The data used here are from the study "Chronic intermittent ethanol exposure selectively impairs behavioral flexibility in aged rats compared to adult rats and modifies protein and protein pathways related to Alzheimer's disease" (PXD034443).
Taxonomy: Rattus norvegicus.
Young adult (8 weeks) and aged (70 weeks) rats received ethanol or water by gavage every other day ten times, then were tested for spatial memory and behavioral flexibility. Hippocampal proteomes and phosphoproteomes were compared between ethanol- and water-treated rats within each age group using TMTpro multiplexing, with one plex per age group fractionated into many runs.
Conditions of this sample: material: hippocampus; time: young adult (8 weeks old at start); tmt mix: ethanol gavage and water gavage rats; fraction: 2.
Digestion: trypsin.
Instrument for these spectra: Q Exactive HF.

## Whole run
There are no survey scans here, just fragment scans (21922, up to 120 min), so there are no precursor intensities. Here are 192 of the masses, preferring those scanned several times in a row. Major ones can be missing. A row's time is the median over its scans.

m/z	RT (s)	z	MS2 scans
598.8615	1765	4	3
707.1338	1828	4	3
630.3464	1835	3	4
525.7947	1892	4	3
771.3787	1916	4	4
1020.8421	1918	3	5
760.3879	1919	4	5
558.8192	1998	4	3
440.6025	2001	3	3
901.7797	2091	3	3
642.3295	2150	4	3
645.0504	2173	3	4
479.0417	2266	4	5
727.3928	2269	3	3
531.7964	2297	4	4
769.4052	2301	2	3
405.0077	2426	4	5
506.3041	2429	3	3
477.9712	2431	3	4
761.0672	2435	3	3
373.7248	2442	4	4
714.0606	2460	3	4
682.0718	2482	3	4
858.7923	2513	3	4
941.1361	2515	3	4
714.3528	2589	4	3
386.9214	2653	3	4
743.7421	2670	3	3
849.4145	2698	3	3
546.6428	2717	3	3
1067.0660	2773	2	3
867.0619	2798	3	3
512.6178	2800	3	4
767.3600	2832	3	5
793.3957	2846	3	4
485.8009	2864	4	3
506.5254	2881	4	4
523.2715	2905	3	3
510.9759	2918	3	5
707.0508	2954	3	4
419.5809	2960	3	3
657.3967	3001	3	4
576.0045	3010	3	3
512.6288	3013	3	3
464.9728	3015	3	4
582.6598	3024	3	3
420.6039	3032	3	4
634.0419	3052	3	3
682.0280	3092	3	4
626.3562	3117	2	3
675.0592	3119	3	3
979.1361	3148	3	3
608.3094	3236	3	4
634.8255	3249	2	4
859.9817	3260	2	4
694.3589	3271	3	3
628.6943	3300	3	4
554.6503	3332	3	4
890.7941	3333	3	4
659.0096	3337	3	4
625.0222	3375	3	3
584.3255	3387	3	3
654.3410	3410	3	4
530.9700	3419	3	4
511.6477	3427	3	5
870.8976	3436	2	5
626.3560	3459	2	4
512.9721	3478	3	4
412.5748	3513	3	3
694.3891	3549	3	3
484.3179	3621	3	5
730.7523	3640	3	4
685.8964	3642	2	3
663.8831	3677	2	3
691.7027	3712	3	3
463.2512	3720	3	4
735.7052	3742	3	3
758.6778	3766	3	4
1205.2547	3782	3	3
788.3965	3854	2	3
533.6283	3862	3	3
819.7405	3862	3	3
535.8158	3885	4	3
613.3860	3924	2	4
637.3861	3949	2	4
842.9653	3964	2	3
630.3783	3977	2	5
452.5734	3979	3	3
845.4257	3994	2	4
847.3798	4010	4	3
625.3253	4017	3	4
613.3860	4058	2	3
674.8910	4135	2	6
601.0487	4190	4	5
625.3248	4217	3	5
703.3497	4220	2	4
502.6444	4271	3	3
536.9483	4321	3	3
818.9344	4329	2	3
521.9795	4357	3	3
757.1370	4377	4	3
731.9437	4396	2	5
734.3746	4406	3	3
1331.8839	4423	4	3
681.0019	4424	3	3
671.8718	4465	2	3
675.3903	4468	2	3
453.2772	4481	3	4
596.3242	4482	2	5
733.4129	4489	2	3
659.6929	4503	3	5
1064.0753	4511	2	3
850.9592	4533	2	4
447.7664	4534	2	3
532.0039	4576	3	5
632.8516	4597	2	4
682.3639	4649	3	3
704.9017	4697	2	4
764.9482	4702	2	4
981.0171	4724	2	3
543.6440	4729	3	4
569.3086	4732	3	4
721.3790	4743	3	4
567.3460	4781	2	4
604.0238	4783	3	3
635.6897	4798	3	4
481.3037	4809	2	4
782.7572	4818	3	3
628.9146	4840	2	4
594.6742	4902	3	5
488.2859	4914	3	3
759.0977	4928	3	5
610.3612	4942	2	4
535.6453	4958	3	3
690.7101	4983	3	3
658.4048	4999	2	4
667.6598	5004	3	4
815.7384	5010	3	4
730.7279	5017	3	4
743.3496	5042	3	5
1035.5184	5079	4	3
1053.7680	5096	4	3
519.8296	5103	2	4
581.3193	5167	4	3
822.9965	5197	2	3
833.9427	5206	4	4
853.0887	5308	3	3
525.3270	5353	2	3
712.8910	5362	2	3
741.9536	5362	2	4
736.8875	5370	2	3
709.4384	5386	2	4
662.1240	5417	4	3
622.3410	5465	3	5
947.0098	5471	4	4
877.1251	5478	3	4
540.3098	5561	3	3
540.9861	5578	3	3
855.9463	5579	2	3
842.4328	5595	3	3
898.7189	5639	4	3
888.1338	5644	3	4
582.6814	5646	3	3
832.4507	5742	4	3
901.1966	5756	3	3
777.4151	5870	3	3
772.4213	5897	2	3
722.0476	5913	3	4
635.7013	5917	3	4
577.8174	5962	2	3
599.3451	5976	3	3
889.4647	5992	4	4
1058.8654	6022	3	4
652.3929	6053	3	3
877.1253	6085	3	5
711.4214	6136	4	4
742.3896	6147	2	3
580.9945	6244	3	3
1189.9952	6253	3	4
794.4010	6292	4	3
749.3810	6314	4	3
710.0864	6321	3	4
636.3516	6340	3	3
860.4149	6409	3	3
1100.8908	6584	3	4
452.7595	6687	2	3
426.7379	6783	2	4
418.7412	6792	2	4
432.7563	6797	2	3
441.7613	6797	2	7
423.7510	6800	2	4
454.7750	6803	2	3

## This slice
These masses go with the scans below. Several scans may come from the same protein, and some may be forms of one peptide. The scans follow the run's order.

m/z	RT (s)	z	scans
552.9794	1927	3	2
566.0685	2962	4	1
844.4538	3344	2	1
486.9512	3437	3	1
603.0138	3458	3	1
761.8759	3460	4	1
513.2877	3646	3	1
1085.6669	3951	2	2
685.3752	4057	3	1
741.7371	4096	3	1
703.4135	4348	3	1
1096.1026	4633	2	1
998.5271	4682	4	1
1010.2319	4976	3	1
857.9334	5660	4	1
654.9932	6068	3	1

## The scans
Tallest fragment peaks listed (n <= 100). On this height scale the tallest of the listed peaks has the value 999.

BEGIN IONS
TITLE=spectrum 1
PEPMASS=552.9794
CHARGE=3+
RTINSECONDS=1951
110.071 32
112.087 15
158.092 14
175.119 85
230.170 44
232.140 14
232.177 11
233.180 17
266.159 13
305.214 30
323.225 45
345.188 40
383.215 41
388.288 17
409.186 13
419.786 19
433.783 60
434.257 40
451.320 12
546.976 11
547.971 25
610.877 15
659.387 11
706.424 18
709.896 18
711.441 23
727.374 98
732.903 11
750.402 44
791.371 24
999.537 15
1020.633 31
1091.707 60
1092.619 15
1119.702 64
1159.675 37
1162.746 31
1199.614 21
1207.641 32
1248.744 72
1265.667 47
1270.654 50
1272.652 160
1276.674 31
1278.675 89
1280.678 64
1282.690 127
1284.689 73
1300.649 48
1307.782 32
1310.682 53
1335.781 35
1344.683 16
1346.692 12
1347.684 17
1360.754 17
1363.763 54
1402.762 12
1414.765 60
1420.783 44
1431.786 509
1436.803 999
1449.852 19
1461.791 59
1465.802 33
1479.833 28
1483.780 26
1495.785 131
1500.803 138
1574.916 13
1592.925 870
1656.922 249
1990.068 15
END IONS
Best hit: [TMTpro]-EK[TMTpro]PGVESM[Oxidation]R
Chance of being right: 90%
Interpreted peaks: 1656.922 [p]; 727.374 [y7-CH4SO]; 175.119 [y1]; 1248.744 [b6]; 1119.702 [b5]; 433.783 [b2++]; 1091.707 [a5]; 434.257 [b1]; 345.188 [y3-CH4SO]; 1159.675 [y8-CH4SO]; 1335.781 [b7]; 1307.782 [a7]; 1020.633 [b4]; 305.214 [whole tag]; 791.371 [y7]; 112.087 [imm R-NH3]; 158.092 [y1-NH3]; 409.186 [y3]; 732.903 [b8-H2O++]; 546.976 [p-H2O+++]; 659.387 [b7-H2O++]

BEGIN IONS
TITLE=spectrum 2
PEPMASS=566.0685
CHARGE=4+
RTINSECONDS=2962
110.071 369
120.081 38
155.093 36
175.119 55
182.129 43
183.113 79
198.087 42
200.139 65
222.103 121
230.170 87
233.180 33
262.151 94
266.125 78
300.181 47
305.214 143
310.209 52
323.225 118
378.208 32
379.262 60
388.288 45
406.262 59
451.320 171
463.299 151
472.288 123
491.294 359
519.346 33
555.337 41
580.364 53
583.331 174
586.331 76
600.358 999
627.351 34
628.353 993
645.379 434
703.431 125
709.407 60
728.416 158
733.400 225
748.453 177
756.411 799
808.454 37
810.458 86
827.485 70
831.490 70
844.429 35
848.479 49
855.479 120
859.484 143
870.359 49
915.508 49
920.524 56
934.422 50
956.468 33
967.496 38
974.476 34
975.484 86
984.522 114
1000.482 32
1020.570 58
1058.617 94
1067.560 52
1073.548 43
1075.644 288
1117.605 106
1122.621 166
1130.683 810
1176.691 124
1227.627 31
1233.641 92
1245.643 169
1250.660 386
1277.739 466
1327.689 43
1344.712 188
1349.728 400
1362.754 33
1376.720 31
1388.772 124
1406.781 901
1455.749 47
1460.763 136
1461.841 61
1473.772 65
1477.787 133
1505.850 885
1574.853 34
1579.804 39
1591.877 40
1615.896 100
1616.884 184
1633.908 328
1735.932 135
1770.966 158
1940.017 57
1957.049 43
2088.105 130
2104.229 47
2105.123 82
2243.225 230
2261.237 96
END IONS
Best hit: [TMTpro]-WHQVETTPLREEK[TMTpro]
Chance of being right: 99%
Interpreted peaks: 600.358 [a2]; 628.353 [b2]; 1406.781 [y9]; 1505.850 [y10]; 756.411 [b3]; 1277.739 [y8]; 110.071 [imm H]; 491.294 [b1]; 1633.908 [y11]; 1075.644 [y6]; 1616.884 [y11-NH3]; 451.320 [y1]; 728.416 [a3]; 1770.966 [y12]; 463.299 [a1]; 305.214 [whole tag]; 1388.772 [y9-H2O]; 1176.691 [y7]; 855.479 [b4]; 984.522 [b5]; 1615.896 [y11-H2O]; 1058.617 [y6-NH3]; 266.125 [internal HQ]; 827.485 [a4]; 709.407 [y3]; 580.364 [y2]; 1067.560 [b6-H2O]; 848.479 [y4-NH3]; 967.496 [b5-NH3]; 808.454 [y11-H2O++]

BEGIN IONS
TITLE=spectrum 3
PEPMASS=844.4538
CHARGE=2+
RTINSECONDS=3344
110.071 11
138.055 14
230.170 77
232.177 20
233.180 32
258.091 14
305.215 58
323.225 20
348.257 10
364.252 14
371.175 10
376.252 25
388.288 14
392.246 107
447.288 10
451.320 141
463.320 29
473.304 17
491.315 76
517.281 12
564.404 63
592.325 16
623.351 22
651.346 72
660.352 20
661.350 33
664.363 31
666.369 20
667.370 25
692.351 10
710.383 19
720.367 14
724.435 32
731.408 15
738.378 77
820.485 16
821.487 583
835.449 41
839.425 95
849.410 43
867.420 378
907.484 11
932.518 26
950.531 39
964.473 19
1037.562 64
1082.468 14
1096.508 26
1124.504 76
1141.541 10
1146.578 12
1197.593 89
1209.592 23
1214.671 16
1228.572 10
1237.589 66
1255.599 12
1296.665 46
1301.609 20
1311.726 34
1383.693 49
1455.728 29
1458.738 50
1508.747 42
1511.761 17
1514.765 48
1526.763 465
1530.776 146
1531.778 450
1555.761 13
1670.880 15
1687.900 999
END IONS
Best hit: [TMTpro]-SVC[Carbamidomethyl]SEPC[Carbamidomethyl]LK[TMTpro]
Chance of being right: 99%
Interpreted peaks: 1687.900 [p]; 821.487 [y4]; 867.420 [b5]; 451.320 [y1]; 392.246 [b1]; 839.425 [a5]; 1197.593 [y7]; 738.378 [b4]; 491.315 [b2]; 1124.504 [b7]; 651.346 [b3]; 1237.589 [b8]; 1037.562 [y6]; 564.404 [y2]; 305.215 [whole tag]; 1296.665 [y8]; 849.410 [b5-H2O]; 835.449 [p-H2O++]; 950.531 [y5]; 724.435 [y3]; 463.320 [a2]; 1096.508 [a7]; 932.518 [y5-H2O]; 1209.592 [a8]; 623.351 [a3]; 964.473 [b6]; 710.383 [a4]; 473.304 [b2-H2O]; 720.367 [b4-H2O]; 258.091 [internal PC[Carbamidomethyl]]; 364.252 [a1]; 371.175 [internal PC[Carbamidomethyl]L]

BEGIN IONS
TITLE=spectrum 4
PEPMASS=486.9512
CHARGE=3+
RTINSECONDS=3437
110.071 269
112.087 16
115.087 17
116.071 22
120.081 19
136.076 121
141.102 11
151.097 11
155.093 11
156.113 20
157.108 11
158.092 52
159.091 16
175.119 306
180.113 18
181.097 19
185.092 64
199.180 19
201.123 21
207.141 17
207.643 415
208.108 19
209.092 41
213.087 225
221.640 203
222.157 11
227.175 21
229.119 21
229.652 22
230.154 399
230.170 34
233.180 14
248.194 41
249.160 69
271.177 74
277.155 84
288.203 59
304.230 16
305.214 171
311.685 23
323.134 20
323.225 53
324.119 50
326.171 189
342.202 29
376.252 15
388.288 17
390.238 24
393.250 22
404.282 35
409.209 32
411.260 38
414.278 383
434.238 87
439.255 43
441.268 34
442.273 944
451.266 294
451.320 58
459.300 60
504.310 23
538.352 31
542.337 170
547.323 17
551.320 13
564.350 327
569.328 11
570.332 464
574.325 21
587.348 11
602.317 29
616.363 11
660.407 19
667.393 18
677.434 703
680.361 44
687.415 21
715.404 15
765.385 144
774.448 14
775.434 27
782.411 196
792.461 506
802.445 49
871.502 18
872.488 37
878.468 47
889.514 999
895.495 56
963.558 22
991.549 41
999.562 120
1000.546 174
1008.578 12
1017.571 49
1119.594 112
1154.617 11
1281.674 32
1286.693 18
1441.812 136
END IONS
Best hit: [TMTpro]-HQPDLIYLR
Chance of being right: 99%
Interpreted peaks: 889.514 [y7]; 442.273 [b1]; 677.434 [y5]; 792.461 [y6]; 570.332 [b2]; 414.278 [a1]; 564.350 [y4]; 175.119 [y1]; 451.266 [y3]; 110.071 [imm H]; 213.087 [internal PD]; 221.640 [b1++]; 782.411 [b4]; 326.171 [internal PDL]; 1000.546 [y8-NH3]; 305.214 [whole tag]; 542.337 [a2]; 765.385 [b4-NH3]; 136.076 [imm Y]; 999.562 [y8-H2O]; 434.238 [y3-NH3]; 277.155 [b2-NH3++]; 271.177 [y2-NH3]; 185.092 [internal PD-CO]; 288.203 [y2]; 895.495 [b5]; 158.092 [y1-NH3]; 1017.571 [y8]; 878.468 [b5-NH3]; 439.255 [internal PDLI]; 991.549 [b6-NH3]; 872.488 [y7-NH3]; 602.317 [internal PDLIY]; 342.202 [internal DLI]; 775.434 [y6-NH3]; 390.238 [internal LIY]; 201.123 [internal DL-CO]; 229.119 [internal DL]; 227.175 [internal LI]; 660.407 [y5-NH3]; 199.180 [internal LI-CO]; 871.502 [y7-H2O]; 547.323 [y4-NH3]; 112.087 [imm R-NH3]; 715.404 [internal PDLIYL]; 774.448 [y6-H2O]; 1008.578 [b6]; 157.108 [y1-H2O]; 1154.617 [b7-NH3]

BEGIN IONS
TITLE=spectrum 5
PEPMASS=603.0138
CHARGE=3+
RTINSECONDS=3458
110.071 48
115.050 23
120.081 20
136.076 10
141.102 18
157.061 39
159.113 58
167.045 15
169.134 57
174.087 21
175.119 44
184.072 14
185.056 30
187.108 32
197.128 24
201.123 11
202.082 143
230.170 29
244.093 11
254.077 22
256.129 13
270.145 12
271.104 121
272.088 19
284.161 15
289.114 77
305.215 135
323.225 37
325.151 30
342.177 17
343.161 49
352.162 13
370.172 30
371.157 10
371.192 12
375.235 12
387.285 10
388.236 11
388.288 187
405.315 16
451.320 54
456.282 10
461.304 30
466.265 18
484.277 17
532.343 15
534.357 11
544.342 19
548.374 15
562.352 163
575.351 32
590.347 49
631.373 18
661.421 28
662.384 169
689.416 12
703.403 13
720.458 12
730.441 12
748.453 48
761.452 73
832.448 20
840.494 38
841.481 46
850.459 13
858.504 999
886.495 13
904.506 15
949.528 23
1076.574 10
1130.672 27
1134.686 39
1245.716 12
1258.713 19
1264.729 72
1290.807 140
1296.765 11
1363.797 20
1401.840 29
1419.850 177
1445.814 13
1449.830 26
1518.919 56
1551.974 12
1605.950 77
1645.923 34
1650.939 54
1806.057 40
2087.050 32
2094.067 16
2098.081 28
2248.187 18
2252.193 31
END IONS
Best hit: SNSVEK[TMTpro]PVSSLLSR
Chance of being right: 99%
Interpreted peaks: 858.504 [y8]; 1419.850 [y10]; 662.384 [y6]; 562.352 [internal EK[TMTpro]]; 202.082 [b2]; 1290.807 [y9]; 305.215 [whole tag]; 271.104 [b3-H2O]; 289.114 [b3]; 1605.950 [y12]; 761.452 [y7]; 159.113 [internal SV-CO]; 169.134 [internal PV-CO]; 1518.919 [y11]; 748.453 [internal SVEK[TMTpro]]; 841.481 [y8-NH3]; 175.119 [y1]; 840.494 [y8-H2O]; 187.108 [internal SV]; 575.351 [y5]; 185.056 [b2-NH3]; 370.172 [b4-H2O]; 1401.840 [y10-H2O]; 661.421 [internal VEK[TMTpro]]; 197.128 [internal PV]; 949.528 [b6]; 174.087 [a2]; 272.088 [b3-NH3]; 544.342 [internal EK[TMTpro]-H2O]; 466.265 [b6-H2O++]; 484.277 [internal PVSSL]; 284.161 [internal PVS]; 184.072 [b2-H2O]; 371.192 [internal PVSS]; 375.235 [y3]; 534.357 [internal EK[TMTpro]-CO]; 201.123 [internal SL]; 371.157 [b4-NH3]

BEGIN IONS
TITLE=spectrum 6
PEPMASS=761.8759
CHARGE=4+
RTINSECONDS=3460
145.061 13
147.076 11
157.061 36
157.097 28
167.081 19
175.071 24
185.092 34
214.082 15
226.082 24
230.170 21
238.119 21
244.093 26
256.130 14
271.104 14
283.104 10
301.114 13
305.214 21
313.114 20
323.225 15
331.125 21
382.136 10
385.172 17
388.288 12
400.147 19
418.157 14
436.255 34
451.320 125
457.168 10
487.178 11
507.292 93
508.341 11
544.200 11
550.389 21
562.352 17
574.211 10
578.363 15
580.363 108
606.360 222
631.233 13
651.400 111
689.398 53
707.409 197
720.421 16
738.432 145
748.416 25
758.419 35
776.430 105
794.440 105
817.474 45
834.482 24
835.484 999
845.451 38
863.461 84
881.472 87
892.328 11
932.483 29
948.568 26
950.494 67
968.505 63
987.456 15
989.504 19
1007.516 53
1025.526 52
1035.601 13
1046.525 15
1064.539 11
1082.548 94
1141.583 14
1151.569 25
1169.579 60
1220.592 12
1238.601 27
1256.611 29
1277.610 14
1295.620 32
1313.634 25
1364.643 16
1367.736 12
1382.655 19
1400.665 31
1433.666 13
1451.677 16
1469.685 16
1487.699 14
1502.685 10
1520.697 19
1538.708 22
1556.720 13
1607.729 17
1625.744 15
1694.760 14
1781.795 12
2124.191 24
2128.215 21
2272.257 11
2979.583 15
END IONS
Best hit: [TMTpro]-MAVTSSSGGSSGSSSSSSSSSIPSAEK[TMTpro]
Chance of being right: 99%
Interpreted peaks: 835.484 [y5]; 606.360 [b3]; 707.409 [b4]; 738.432 [y4]; 451.320 [y1]; 651.400 [y3]; 580.363 [y2]; 776.430 [b5-H2O]; 794.440 [b5]; 1082.548 [b9]; 507.292 [b2]; 881.472 [b6]; 863.461 [b6-H2O]; 950.494 [b7-H2O]; 968.505 [b7]; 1169.579 [b10]; 1007.516 [b8-H2O]; 689.398 [b4-H2O]; 1025.526 [b8]; 817.474 [y5-H2O]; 157.061 [internal SS-H2O]; 185.092 [internal PS]; 436.255 [b1]; 1295.620 [b12-H2O]; 1400.665 [b13]; 1256.611 [b11]; 157.097 [internal PS-CO]; 1238.601 [b11-H2O]; 948.568 [y6]; 1151.569 [b10-H2O]; 1313.634 [b12]; 175.071 [internal SS]; 305.214 [whole tag]; 238.119 [internal PSA-H2O]; 1382.655 [b13-H2O]; 167.081 [internal PS-H2O]; 385.172 [internal PSAE]; 562.352 [y2-H2O]; 720.421 [y4-H2O]; 1469.685 [b14-H2O]; 578.363 [a3]; 1487.699 [b14]; 256.130 [internal PSA]; 1141.583 [a10]; 1556.720 [b15-H2O]; 145.061 [internal SG]; 1035.601 [y7]; 1064.539 [b9-H2O]; 147.076 [internal SS-CO]

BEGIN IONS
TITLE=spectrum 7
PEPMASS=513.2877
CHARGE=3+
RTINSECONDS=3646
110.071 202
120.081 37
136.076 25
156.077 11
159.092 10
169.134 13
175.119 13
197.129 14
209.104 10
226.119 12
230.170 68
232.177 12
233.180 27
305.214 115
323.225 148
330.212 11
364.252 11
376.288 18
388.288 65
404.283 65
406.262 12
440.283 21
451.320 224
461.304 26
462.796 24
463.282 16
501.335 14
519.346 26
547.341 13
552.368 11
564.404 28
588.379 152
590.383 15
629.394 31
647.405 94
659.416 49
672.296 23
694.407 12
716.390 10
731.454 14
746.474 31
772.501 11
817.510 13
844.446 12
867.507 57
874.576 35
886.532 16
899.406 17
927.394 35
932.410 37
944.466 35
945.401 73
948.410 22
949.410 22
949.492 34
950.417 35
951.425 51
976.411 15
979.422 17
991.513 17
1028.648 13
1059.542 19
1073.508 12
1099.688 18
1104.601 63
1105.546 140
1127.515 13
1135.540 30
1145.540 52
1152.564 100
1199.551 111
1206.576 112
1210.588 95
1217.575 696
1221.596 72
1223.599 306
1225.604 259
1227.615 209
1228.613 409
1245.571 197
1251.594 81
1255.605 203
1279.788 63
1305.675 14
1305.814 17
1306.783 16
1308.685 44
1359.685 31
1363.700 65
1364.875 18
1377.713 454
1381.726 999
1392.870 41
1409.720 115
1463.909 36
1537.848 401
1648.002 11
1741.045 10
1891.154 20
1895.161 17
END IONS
Best hit: [TMTpro]-HHHQNEK[TMTpro]
Chance of being right: 70%
Alternative assignments: other 30%
Interpreted peaks: 1537.848 [p]; 451.320 [y1]; 110.071 [imm H]; 305.214 [whole tag]; 694.407 [y3]; 844.446 [b4]; 716.390 [b3]

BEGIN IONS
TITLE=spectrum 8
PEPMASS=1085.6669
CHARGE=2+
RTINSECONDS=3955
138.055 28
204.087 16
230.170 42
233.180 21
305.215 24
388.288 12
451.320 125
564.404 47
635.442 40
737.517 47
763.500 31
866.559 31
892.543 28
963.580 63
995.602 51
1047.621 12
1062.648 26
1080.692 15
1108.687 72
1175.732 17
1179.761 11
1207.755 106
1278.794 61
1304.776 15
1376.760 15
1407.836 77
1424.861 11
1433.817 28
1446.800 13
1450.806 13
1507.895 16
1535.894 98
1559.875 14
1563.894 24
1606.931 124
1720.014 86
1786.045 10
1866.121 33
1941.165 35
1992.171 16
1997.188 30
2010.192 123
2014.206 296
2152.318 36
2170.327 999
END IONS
Best hit: [TMTpro]-K[TMTpro]EELVAEQALK[TMTpro]
Chance of being right: 50%
Alternative assignments: [TMTpro]-K[TMTpro]EELVAEQAIK[TMTpro] 50%
Interpreted peaks (first sequence): 2170.327 [p]; 451.320 [y1]; 1606.931 [b9]; 1207.755 [b5]; 1535.894 [b8]; 1720.014 [b10]; 1407.836 [b7]; 1108.687 [b4]; 963.580 [y6]; 1278.794 [b6]; 995.602 [b3]; 564.404 [y2]; 737.517 [b1]; 635.442 [y3]; 763.500 [y4]; 866.559 [b2]; 1433.817 [y10]; 892.543 [y5]; 1062.648 [y7]; 305.215 [whole tag]; 1175.732 [y8]; 1507.895 [a8]; 1304.776 [y9]; 1080.692 [a4]; 1179.761 [a5]

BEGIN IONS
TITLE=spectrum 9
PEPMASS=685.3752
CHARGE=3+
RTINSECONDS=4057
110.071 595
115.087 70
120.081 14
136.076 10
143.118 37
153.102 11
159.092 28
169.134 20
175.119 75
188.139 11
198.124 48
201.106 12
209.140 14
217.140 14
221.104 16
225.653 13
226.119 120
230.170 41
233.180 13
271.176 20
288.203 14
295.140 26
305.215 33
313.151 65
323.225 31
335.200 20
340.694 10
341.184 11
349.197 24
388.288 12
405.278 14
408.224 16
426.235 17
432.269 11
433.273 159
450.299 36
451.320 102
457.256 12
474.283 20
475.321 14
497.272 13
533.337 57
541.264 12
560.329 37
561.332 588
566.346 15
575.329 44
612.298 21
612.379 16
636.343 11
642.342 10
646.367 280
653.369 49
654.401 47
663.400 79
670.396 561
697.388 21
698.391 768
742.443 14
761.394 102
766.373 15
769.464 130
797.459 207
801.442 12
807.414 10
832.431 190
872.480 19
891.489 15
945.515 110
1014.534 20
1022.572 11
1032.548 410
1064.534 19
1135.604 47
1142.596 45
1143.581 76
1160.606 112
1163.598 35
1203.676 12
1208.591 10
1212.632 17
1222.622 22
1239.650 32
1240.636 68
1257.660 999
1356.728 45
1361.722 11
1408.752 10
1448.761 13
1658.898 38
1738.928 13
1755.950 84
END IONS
Best hit: [TMTpro]-QQHVPQSLADATWIR
Chance of being right: 99%
Interpreted peaks: 1257.660 [y11]; 698.391 [b3]; 110.071 [imm H]; 561.332 [b2]; 670.396 [a3]; 1032.548 [y9]; 646.367 [y5]; 797.459 [b4]; 832.431 [y7]; 433.273 [b1]; 769.464 [a4]; 226.119 [internal PQ]; 1160.606 [y10]; 945.515 [y8]; 761.394 [y6]; 1143.581 [y10-NH3]; 175.119 [y1]; 1240.636 [y11-NH3]; 313.151 [internal PQS]; 533.337 [a2]; 198.124 [internal PQ-CO]; 1356.728 [y12]; 1142.596 [y10-H2O]; 575.329 [y4]; 305.215 [whole tag]; 1239.650 [y11-H2O]; 159.092 [imm W]; 295.140 [internal PQS-H2O]; 612.298 [internal PQSLAD]; 271.176 [y2-NH3]; 474.283 [y3]; 1014.534 [y9-H2O]; 426.235 [internal PQSL]; 405.278 [a1]; 288.203 [y2]; 497.272 [internal PQSLA]; 457.256 [y3-NH3]; 341.184 [b3-NH3++]; 1022.572 [b6]; 1408.752 [b10]; 340.694 [b3-H2O++]

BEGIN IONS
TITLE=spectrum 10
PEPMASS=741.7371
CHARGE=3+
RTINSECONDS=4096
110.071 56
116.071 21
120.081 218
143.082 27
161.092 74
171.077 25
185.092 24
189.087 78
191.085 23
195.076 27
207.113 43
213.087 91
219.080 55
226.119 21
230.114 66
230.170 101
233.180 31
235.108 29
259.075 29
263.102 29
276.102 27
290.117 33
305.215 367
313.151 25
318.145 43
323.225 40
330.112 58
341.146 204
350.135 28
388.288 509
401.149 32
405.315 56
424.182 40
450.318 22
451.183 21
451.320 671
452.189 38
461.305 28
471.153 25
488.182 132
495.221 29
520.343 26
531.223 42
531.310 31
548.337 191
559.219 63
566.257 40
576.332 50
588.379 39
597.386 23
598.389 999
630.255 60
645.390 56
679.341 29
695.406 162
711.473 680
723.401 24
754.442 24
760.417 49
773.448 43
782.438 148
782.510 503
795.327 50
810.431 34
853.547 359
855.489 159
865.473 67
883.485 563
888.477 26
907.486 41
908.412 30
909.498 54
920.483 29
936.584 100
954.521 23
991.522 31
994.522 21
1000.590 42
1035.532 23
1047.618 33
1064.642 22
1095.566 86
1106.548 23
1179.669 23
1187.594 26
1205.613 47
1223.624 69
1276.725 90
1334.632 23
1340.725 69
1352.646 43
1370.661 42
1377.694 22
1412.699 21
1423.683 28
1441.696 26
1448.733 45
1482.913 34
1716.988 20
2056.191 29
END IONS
Best hit: TSFDK[TMTpro]PDQM[Oxidation]AALFK[TMTpro]
Chance of being right: 99%
Interpreted peaks: 598.389 [y2]; 711.473 [y3]; 451.320 [y1]; 883.485 [b5]; 782.510 [y4]; 305.215 [whole tag]; 853.547 [y5]; 120.081 [imm F]; 341.146 [internal PDQ]; 548.337 [internal DK[TMTpro]]; 695.406 [internal FDK[TMTpro]]; 855.489 [a5]; 782.438 [internal SFDK[TMTpro]]; 488.182 [internal PDQM[Oxidation]]; 936.584 [y6-CH4SO]; 213.087 [internal PD]; 1276.725 [y9-CH4SO]; 1095.566 [b7]; 189.087 [b2]; 161.092 [a2]; 1223.624 [b8]; 1340.725 [y9]; 865.473 [b5-H2O]; 559.219 [internal PDQM[Oxidation]A]; 630.255 [internal PDQM[Oxidation]AA]; 645.390 [internal DK[TMTpro]P]; 219.080 [internal M[Oxidation]A]; 760.417 [internal DK[TMTpro]PD]; 1205.613 [b8-H2O]; 1448.733 [b11-CH4SO]; 318.145 [b3-H2O]; 773.448 [internal K[TMTpro]PDQ]; 1352.646 [b9-H2O]; 207.113 [internal SF-CO]; 1370.661 [b9]; 1000.590 [y6]; 290.117 [internal M[Oxidation]AA]; 235.108 [internal SF]; 263.102 [internal FD]; 1423.683 [b10-H2O]; 350.135 [internal SFD]; 276.102 [internal QM[Oxidation]]; 143.082 [internal AA]; 520.343 [internal DK[TMTpro]-CO]; 1441.696 [b10]; 171.077 [b2-H2O]; 185.092 [internal PD-CO]; 1179.669 [y8-CH4SO]; 191.085 [internal M[Oxidation]A-CO]; 1377.694 [b10-CH4SO]; 1064.642 [y7-CH4SO]; 451.183 [b4]

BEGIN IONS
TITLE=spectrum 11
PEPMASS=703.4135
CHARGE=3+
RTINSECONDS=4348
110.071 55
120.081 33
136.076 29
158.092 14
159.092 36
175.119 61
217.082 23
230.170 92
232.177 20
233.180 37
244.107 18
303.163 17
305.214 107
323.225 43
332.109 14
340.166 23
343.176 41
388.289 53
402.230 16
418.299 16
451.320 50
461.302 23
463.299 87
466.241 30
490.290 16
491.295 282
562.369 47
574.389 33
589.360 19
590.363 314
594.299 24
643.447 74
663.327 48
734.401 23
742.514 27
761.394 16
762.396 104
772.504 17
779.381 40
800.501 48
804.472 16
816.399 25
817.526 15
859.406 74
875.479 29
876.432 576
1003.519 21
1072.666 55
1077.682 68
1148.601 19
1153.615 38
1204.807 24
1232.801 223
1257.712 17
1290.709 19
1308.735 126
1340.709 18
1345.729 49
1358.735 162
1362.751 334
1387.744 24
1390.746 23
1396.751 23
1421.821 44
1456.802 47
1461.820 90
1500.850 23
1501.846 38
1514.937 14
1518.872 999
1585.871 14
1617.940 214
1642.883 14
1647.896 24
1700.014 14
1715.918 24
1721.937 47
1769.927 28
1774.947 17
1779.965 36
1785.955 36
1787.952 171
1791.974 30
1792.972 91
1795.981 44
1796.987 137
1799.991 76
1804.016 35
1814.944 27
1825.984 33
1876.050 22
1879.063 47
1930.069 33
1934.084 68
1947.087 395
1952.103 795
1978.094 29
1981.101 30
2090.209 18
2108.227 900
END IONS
Best hit: [TMTpro]-WVPIK[TMTpro]PGQQGFSR
Chance of being right: 99%
Interpreted peaks: 1518.872 [y11]; 2108.227 [p]; 876.432 [y8]; 590.363 [b2]; 491.295 [b1]; 1232.801 [b5]; 1617.940 [y12]; 1308.735 [y9]; 305.214 [whole tag]; 463.299 [a1]; 643.447 [internal PIK[TMTpro]]; 859.406 [y8-NH3]; 175.119 [y1]; 800.501 [b4]; 562.369 [a2]; 1421.821 [y10]; 779.381 [y7]; 1501.846 [y11-NH3]; 159.092 [imm W]; 120.081 [imm F]; 466.241 [y4]; 742.514 [internal VPIK[TMTpro]]; 594.299 [y5]; 1204.807 [a5]; 1500.850 [y11-H2O]; 772.504 [a4]; 1514.937 [b8]; 1700.014 [b10]; 158.092 [y1-NH3]

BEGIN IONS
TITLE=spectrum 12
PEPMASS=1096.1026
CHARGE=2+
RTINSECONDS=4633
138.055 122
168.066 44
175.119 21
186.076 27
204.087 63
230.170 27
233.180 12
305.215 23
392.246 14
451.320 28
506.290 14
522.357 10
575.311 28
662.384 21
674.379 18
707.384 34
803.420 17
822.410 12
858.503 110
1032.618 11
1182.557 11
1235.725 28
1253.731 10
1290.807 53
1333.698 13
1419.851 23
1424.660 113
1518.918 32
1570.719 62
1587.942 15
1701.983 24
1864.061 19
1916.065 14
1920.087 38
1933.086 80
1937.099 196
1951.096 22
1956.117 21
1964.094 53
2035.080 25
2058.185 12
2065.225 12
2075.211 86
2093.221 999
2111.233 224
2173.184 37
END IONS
Compared with scan 5, the neutral mass is about 384.17 Da heavier. Recurring here: scan 5's y1, y6, y8, y9, y10 and y11. Shifted by that mass: that scan's b6 to 1333.698.
Best hit: [TMTpro]-SNS[Phospho]VEK[TMTpro]PVSSLLSR
Chance of being right: 90%
Interpreted peaks: 858.503 [y8]; 1290.807 [y9]; 1518.918 [y11]; 575.311 [b3-H3PO4]; 1235.725 [b6-H3PO4]; 1701.983 [y13-H3PO4]; 305.215 [whole tag]; 1419.851 [y10]; 662.384 [y6]; 175.119 [y1]; 674.379 [b4-H3PO4]; 803.420 [b5-H3PO4]; 1587.942 [y12-H3PO4]; 506.290 [b2]; 392.246 [b1]; 1333.698 [b6]

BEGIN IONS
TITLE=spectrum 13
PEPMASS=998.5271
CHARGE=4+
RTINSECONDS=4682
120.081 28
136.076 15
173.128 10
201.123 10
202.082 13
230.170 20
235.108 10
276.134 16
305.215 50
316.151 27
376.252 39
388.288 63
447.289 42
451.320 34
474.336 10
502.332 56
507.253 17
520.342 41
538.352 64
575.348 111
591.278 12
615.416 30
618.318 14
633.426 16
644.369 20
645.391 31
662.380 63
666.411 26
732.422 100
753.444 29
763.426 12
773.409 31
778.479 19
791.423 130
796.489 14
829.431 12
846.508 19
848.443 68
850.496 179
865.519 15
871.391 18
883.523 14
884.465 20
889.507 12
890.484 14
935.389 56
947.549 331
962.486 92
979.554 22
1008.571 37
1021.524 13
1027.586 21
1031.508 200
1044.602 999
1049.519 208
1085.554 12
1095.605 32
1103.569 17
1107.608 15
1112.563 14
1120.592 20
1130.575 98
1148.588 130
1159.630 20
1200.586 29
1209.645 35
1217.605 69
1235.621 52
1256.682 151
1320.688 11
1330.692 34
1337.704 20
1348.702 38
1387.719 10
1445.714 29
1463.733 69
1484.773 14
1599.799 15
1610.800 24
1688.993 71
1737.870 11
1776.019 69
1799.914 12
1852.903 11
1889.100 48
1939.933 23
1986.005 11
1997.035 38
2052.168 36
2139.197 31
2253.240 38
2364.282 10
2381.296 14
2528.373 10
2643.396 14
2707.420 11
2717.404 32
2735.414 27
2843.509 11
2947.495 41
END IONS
Best hit: [TMTpro]-AAQSEGNSVSLDFQNSYISK[TMTpro]PDPPPSQSK[TMTpro]
Chance of being right: 99%
Interpreted peaks: 1044.602 [y7]; 947.549 [y6]; 1049.519 [b8]; 1031.508 [b8-H2O]; 850.496 [y5]; 1256.682 [y9]; 1148.588 [b9]; 791.423 [b5]; 575.348 [b3]; 732.422 [internal SK[TMTpro]PD]; 1130.575 [b9-H2O]; 962.486 [b7]; 1688.993 [y10]; 1463.733 [b12]; 1217.605 [b10-H2O]; 1776.019 [y11]; 848.443 [b6]; 538.352 [y2]; 662.380 [b4]; 1235.621 [b10]; 305.215 [whole tag]; 1889.100 [y12]; 447.289 [b2]; 520.342 [y2-H2O]; 2947.495 [b22]; 376.252 [b1]; 1348.702 [b11]; 2253.240 [y15]; 2052.168 [y13]; 1330.692 [b11-H2O]; 451.320 [y1]; 2717.404 [b20-H2O]; 645.391 [internal K[TMTpro]PD]; 773.409 [b5-H2O]; 2139.197 [y14]; 615.416 [internal ISK[TMTpro]-H2O]; 1445.714 [b12-H2O]; 753.444 [y4]; 120.081 [imm F]; 2735.414 [b20]; 316.151 [internal SLD]; 666.411 [y3]; 1610.800 [b13]; 1939.933 [b16]; 644.369 [b4-H2O]; 1120.592 [a9]; 1159.630 [y8]; 507.253 [internal PPPSQ]; 633.426 [internal ISK[TMTpro]]; 276.134 [internal FQ]; 136.076 [imm Y]; 796.489 [internal YISK[TMTpro]]; 2381.296 [y16]; 2643.396 [y18]; 202.082 [internal NS]; 1021.524 [a8]; 763.426 [a5]; 1799.914 [y28-NH3++]; 591.278 [internal PDPPPS]; 1852.903 [b15]; 2843.509 [y20]; 2707.420 [a20]; 173.128 [internal SL-CO]; 2528.373 [y17]; 2364.282 [y16-NH3]; 201.123 [internal SL]

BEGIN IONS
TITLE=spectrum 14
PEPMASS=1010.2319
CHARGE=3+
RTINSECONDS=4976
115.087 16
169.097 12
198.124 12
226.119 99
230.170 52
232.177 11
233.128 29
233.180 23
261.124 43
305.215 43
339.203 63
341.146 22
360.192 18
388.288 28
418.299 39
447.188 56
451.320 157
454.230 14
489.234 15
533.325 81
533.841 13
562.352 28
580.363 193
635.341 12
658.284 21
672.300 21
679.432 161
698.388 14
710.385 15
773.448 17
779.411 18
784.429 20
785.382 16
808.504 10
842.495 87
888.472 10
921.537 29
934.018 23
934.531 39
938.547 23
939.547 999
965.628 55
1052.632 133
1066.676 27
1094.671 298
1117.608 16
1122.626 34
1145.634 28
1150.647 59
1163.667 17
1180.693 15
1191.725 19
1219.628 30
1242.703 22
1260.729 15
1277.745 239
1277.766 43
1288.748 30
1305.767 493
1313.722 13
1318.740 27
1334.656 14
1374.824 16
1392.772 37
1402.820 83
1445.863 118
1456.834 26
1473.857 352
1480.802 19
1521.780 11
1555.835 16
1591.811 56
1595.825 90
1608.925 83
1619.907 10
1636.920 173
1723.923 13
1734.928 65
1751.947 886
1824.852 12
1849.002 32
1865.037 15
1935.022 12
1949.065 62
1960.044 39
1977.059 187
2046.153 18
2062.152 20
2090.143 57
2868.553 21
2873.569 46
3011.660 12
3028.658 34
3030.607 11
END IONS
Best hit: [TMTpro]-LDK[TMTpro]EPNPAYDPQLPYVEK[TMTpro]
Chance of being right: 99%
Interpreted peaks: 939.547 [y5]; 1751.947 [b10]; 1305.767 [b6]; 1473.857 [b8]; 1094.671 [b4]; 1277.745 [y8]; 580.363 [y2]; 1977.059 [b12]; 1636.920 [b9]; 679.432 [y3]; 451.320 [y1]; 1052.632 [y6]; 1445.863 [a8]; 226.119 [internal PQ]; 842.495 [y4]; 1608.925 [a9]; 1402.820 [b7]; 533.325 [b2]; 1734.928 [b10-NH3]; 339.203 [internal PQL]; 1949.065 [a12]; 2090.143 [b13]; 447.188 [internal PAYD]; 965.628 [b3]; 305.215 [whole tag]; 261.124 [internal PY]; 1277.766 [a6]; 418.299 [b1]; 1960.044 [b12-NH3]; 1392.772 [y9]; 1849.002 [b11]; 1288.748 [b6-NH3]; 233.128 [internal PY-CO]; 921.537 [y5-H2O]; 562.352 [y2-H2O]; 1066.676 [a4]; 1456.834 [b8-NH3]; 341.146 [internal EPN]; 672.300 [internal PAYDPQ]; 658.284 [internal PNPAYD]; 2062.152 [a13]; 1191.725 [b5]; 360.192 [internal PYV]; 1163.667 [y7-NH3]; 773.448 [internal K[TMTpro]EPN]; 1374.824 [a7]; 1555.835 [y10]; 1180.693 [y7]; 489.234 [internal PYVE]; 454.230 [internal DPQL]; 698.388 [internal PQLPYV]; 1723.923 [y12]; 198.124 [internal PQ-CO]; 169.097 [internal PA]; 1935.022 [y14]; 1619.907 [b9-NH3]

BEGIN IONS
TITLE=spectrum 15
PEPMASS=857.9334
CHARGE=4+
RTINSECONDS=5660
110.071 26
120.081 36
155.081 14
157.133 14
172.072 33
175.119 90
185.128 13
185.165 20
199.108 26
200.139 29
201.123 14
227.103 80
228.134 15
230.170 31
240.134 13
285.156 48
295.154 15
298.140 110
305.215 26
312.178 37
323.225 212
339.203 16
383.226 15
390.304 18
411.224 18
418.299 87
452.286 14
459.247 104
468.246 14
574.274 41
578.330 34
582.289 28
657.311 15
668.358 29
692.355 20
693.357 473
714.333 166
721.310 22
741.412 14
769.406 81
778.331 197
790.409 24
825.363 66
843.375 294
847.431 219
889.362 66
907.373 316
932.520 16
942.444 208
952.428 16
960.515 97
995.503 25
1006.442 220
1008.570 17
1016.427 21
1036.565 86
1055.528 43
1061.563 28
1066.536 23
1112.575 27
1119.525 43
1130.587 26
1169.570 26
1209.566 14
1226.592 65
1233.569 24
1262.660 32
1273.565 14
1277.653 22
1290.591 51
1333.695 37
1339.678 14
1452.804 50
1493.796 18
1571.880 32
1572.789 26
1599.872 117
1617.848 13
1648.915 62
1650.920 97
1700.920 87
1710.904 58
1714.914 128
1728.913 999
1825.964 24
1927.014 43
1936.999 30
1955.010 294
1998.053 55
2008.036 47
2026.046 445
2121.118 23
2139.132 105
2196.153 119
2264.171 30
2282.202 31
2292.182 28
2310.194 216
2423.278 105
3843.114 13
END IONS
Best hit: none found

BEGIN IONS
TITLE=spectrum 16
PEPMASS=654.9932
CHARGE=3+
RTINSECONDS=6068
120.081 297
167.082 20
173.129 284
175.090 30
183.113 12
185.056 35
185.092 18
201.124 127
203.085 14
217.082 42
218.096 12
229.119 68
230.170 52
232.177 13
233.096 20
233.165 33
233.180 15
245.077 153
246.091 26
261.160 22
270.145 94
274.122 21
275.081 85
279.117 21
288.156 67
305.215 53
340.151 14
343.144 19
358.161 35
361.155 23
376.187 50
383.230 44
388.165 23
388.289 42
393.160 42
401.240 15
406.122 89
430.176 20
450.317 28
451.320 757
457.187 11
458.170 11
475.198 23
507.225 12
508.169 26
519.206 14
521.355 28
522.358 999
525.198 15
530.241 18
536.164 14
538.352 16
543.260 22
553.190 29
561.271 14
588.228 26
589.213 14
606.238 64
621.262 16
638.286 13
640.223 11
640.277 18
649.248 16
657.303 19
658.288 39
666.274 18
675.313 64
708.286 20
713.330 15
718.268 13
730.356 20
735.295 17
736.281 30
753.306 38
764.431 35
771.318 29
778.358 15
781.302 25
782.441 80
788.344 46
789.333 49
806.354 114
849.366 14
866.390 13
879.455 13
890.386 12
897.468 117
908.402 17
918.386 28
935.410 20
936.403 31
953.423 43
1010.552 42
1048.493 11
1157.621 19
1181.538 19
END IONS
Best hit: SLSLC[Carbamidomethyl]NMFLDEMAK[TMTpro]
Chance of being right: 99%
Interpreted peaks: 522.358 [y2]; 451.320 [y1]; 120.081 [imm F]; 173.129 [a2]; 245.077 [internal DE]; 201.124 [b2]; 897.468 [y5]; 806.354 [b7]; 270.145 [b3-H2O]; 406.122 [internal C[Carbamidomethyl]NM]; 275.081 [internal C[Carbamidomethyl]N]; 782.441 [y4]; 229.119 [internal LD]; 288.156 [b3]; 675.313 [b6]; 305.215 [whole tag]; 376.187 [internal FLD]; 789.333 [b7-NH3]; 788.344 [b7-H2O]; 383.230 [b4-H2O]; 953.423 [b8]; 217.082 [internal DE-CO]; 393.160 [internal NMF]; 1010.552 [y6]; 658.288 [b6-NH3]; 764.431 [y4-H2O]; 358.161 [internal LDE]; 233.165 [internal FL-CO]; 936.403 [b8-NH3]; 175.090 [internal MA-CO]; 553.190 [internal C[Carbamidomethyl]NMF]; 246.091 [internal NM]; 388.165 [internal LC[Carbamidomethyl]N]; 361.155 [internal SLC[Carbamidomethyl]]; 475.198 [internal SLC[Carbamidomethyl]N]; 261.160 [internal FL]; 543.260 [b5-H2O]; 274.122 [internal LC[Carbamidomethyl]]; 279.117 [internal MF]; 935.410 [b8-H2O]; 1181.538 [b10]; 343.144 [internal SLC[Carbamidomethyl]-H2O]; 1157.621 [y7]; 657.303 [b6-H2O]; 401.240 [b4]; 778.358 [a7]; 519.206 [internal LC[Carbamidomethyl]NM]; 340.151 [internal LDE-H2O]; 561.271 [b5]; 203.085 [internal MA]; 879.455 [y5-H2O]; 183.113 [b2-H2O]; 218.096 [internal NM-CO]; 507.225 [internal MFLD]; 1048.493 [b9-H2O]

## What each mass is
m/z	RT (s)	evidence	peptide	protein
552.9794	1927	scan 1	[TMTpro]-EK[TMTpro]PGVESM[Oxidation]R	Nckap1
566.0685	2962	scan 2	[TMTpro]-WHQVETTPLREEK[TMTpro]	Mprip
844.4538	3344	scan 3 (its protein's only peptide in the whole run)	[TMTpro]-SVC[Carbamidomethyl]SEPC[Carbamidomethyl]LK[TMTpro]	Grm1 (or a close relative) (rests on one peptide)
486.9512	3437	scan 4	[TMTpro]-HQPDLIYLR	Slc4a7
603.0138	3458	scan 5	SNSVEK[TMTpro]PVSSLLSR	Evl
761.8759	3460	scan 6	[TMTpro]-MAVTSSSGGSSGSSSSSSSSSIPSAEK[TMTpro]	Mprip
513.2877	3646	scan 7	[TMTpro]-HHHQNEK[TMTpro] (uncertain)	Slc4a7 (or a close relative), if the peptide is right
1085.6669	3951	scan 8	[TMTpro]-K[TMTpro]EELVAEQALK[TMTpro] (I or L uncertain)	Bzw2 (or a close relative)
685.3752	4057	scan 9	[TMTpro]-QQHVPQSLADATWIR	Mprip
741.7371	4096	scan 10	TSFDK[TMTpro]PDQM[Oxidation]AALFK[TMTpro]	Nckap1
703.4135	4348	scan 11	[TMTpro]-WVPIK[TMTpro]PGQQGFSR	Evl
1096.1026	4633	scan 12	[TMTpro]-SNS[Phospho]VEK[TMTpro]PVSSLLSR	Evl
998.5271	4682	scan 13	[TMTpro]-AAQSEGNSVSLDFQNSYISK[TMTpro]PDPPPSQSK[TMTpro]	Tjp1
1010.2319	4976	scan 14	[TMTpro]-LDK[TMTpro]EPNPAYDPQLPYVEK[TMTpro]	Tjp1
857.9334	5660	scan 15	unknown	-
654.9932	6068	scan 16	SLSLC[Carbamidomethyl]NMFLDEMAK[TMTpro]	Nckap1

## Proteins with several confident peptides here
- Scans 1, 10 and 16: 3 peptides of Nck-associated protein 1 (Nckap1, P55161). These scans cover residues 595-608, 658-666 and 882-895 of its 1128 residues.
- Scans 2, 6 and 9: 3 peptides of Myosin phosphatase Rho interacting protein (Mprip, A0A0G2JUR5). These scans cover residues 175-201, 762-774 and 1656-1670 of its 2428 residues.
- Scans 5, 11 and 12: 2 peptides of Ena/VASP-like protein (Evl, O08719). These scans cover residues 29-41 and 333-346 of its 420 residues.
- Scans 13 and 14: 2 peptides of Tight junction protein ZO-1 (Tjp1, A0A0G2K2P5). These scans cover residues 1031-1048 and 1451-1479 of its 1765 residues.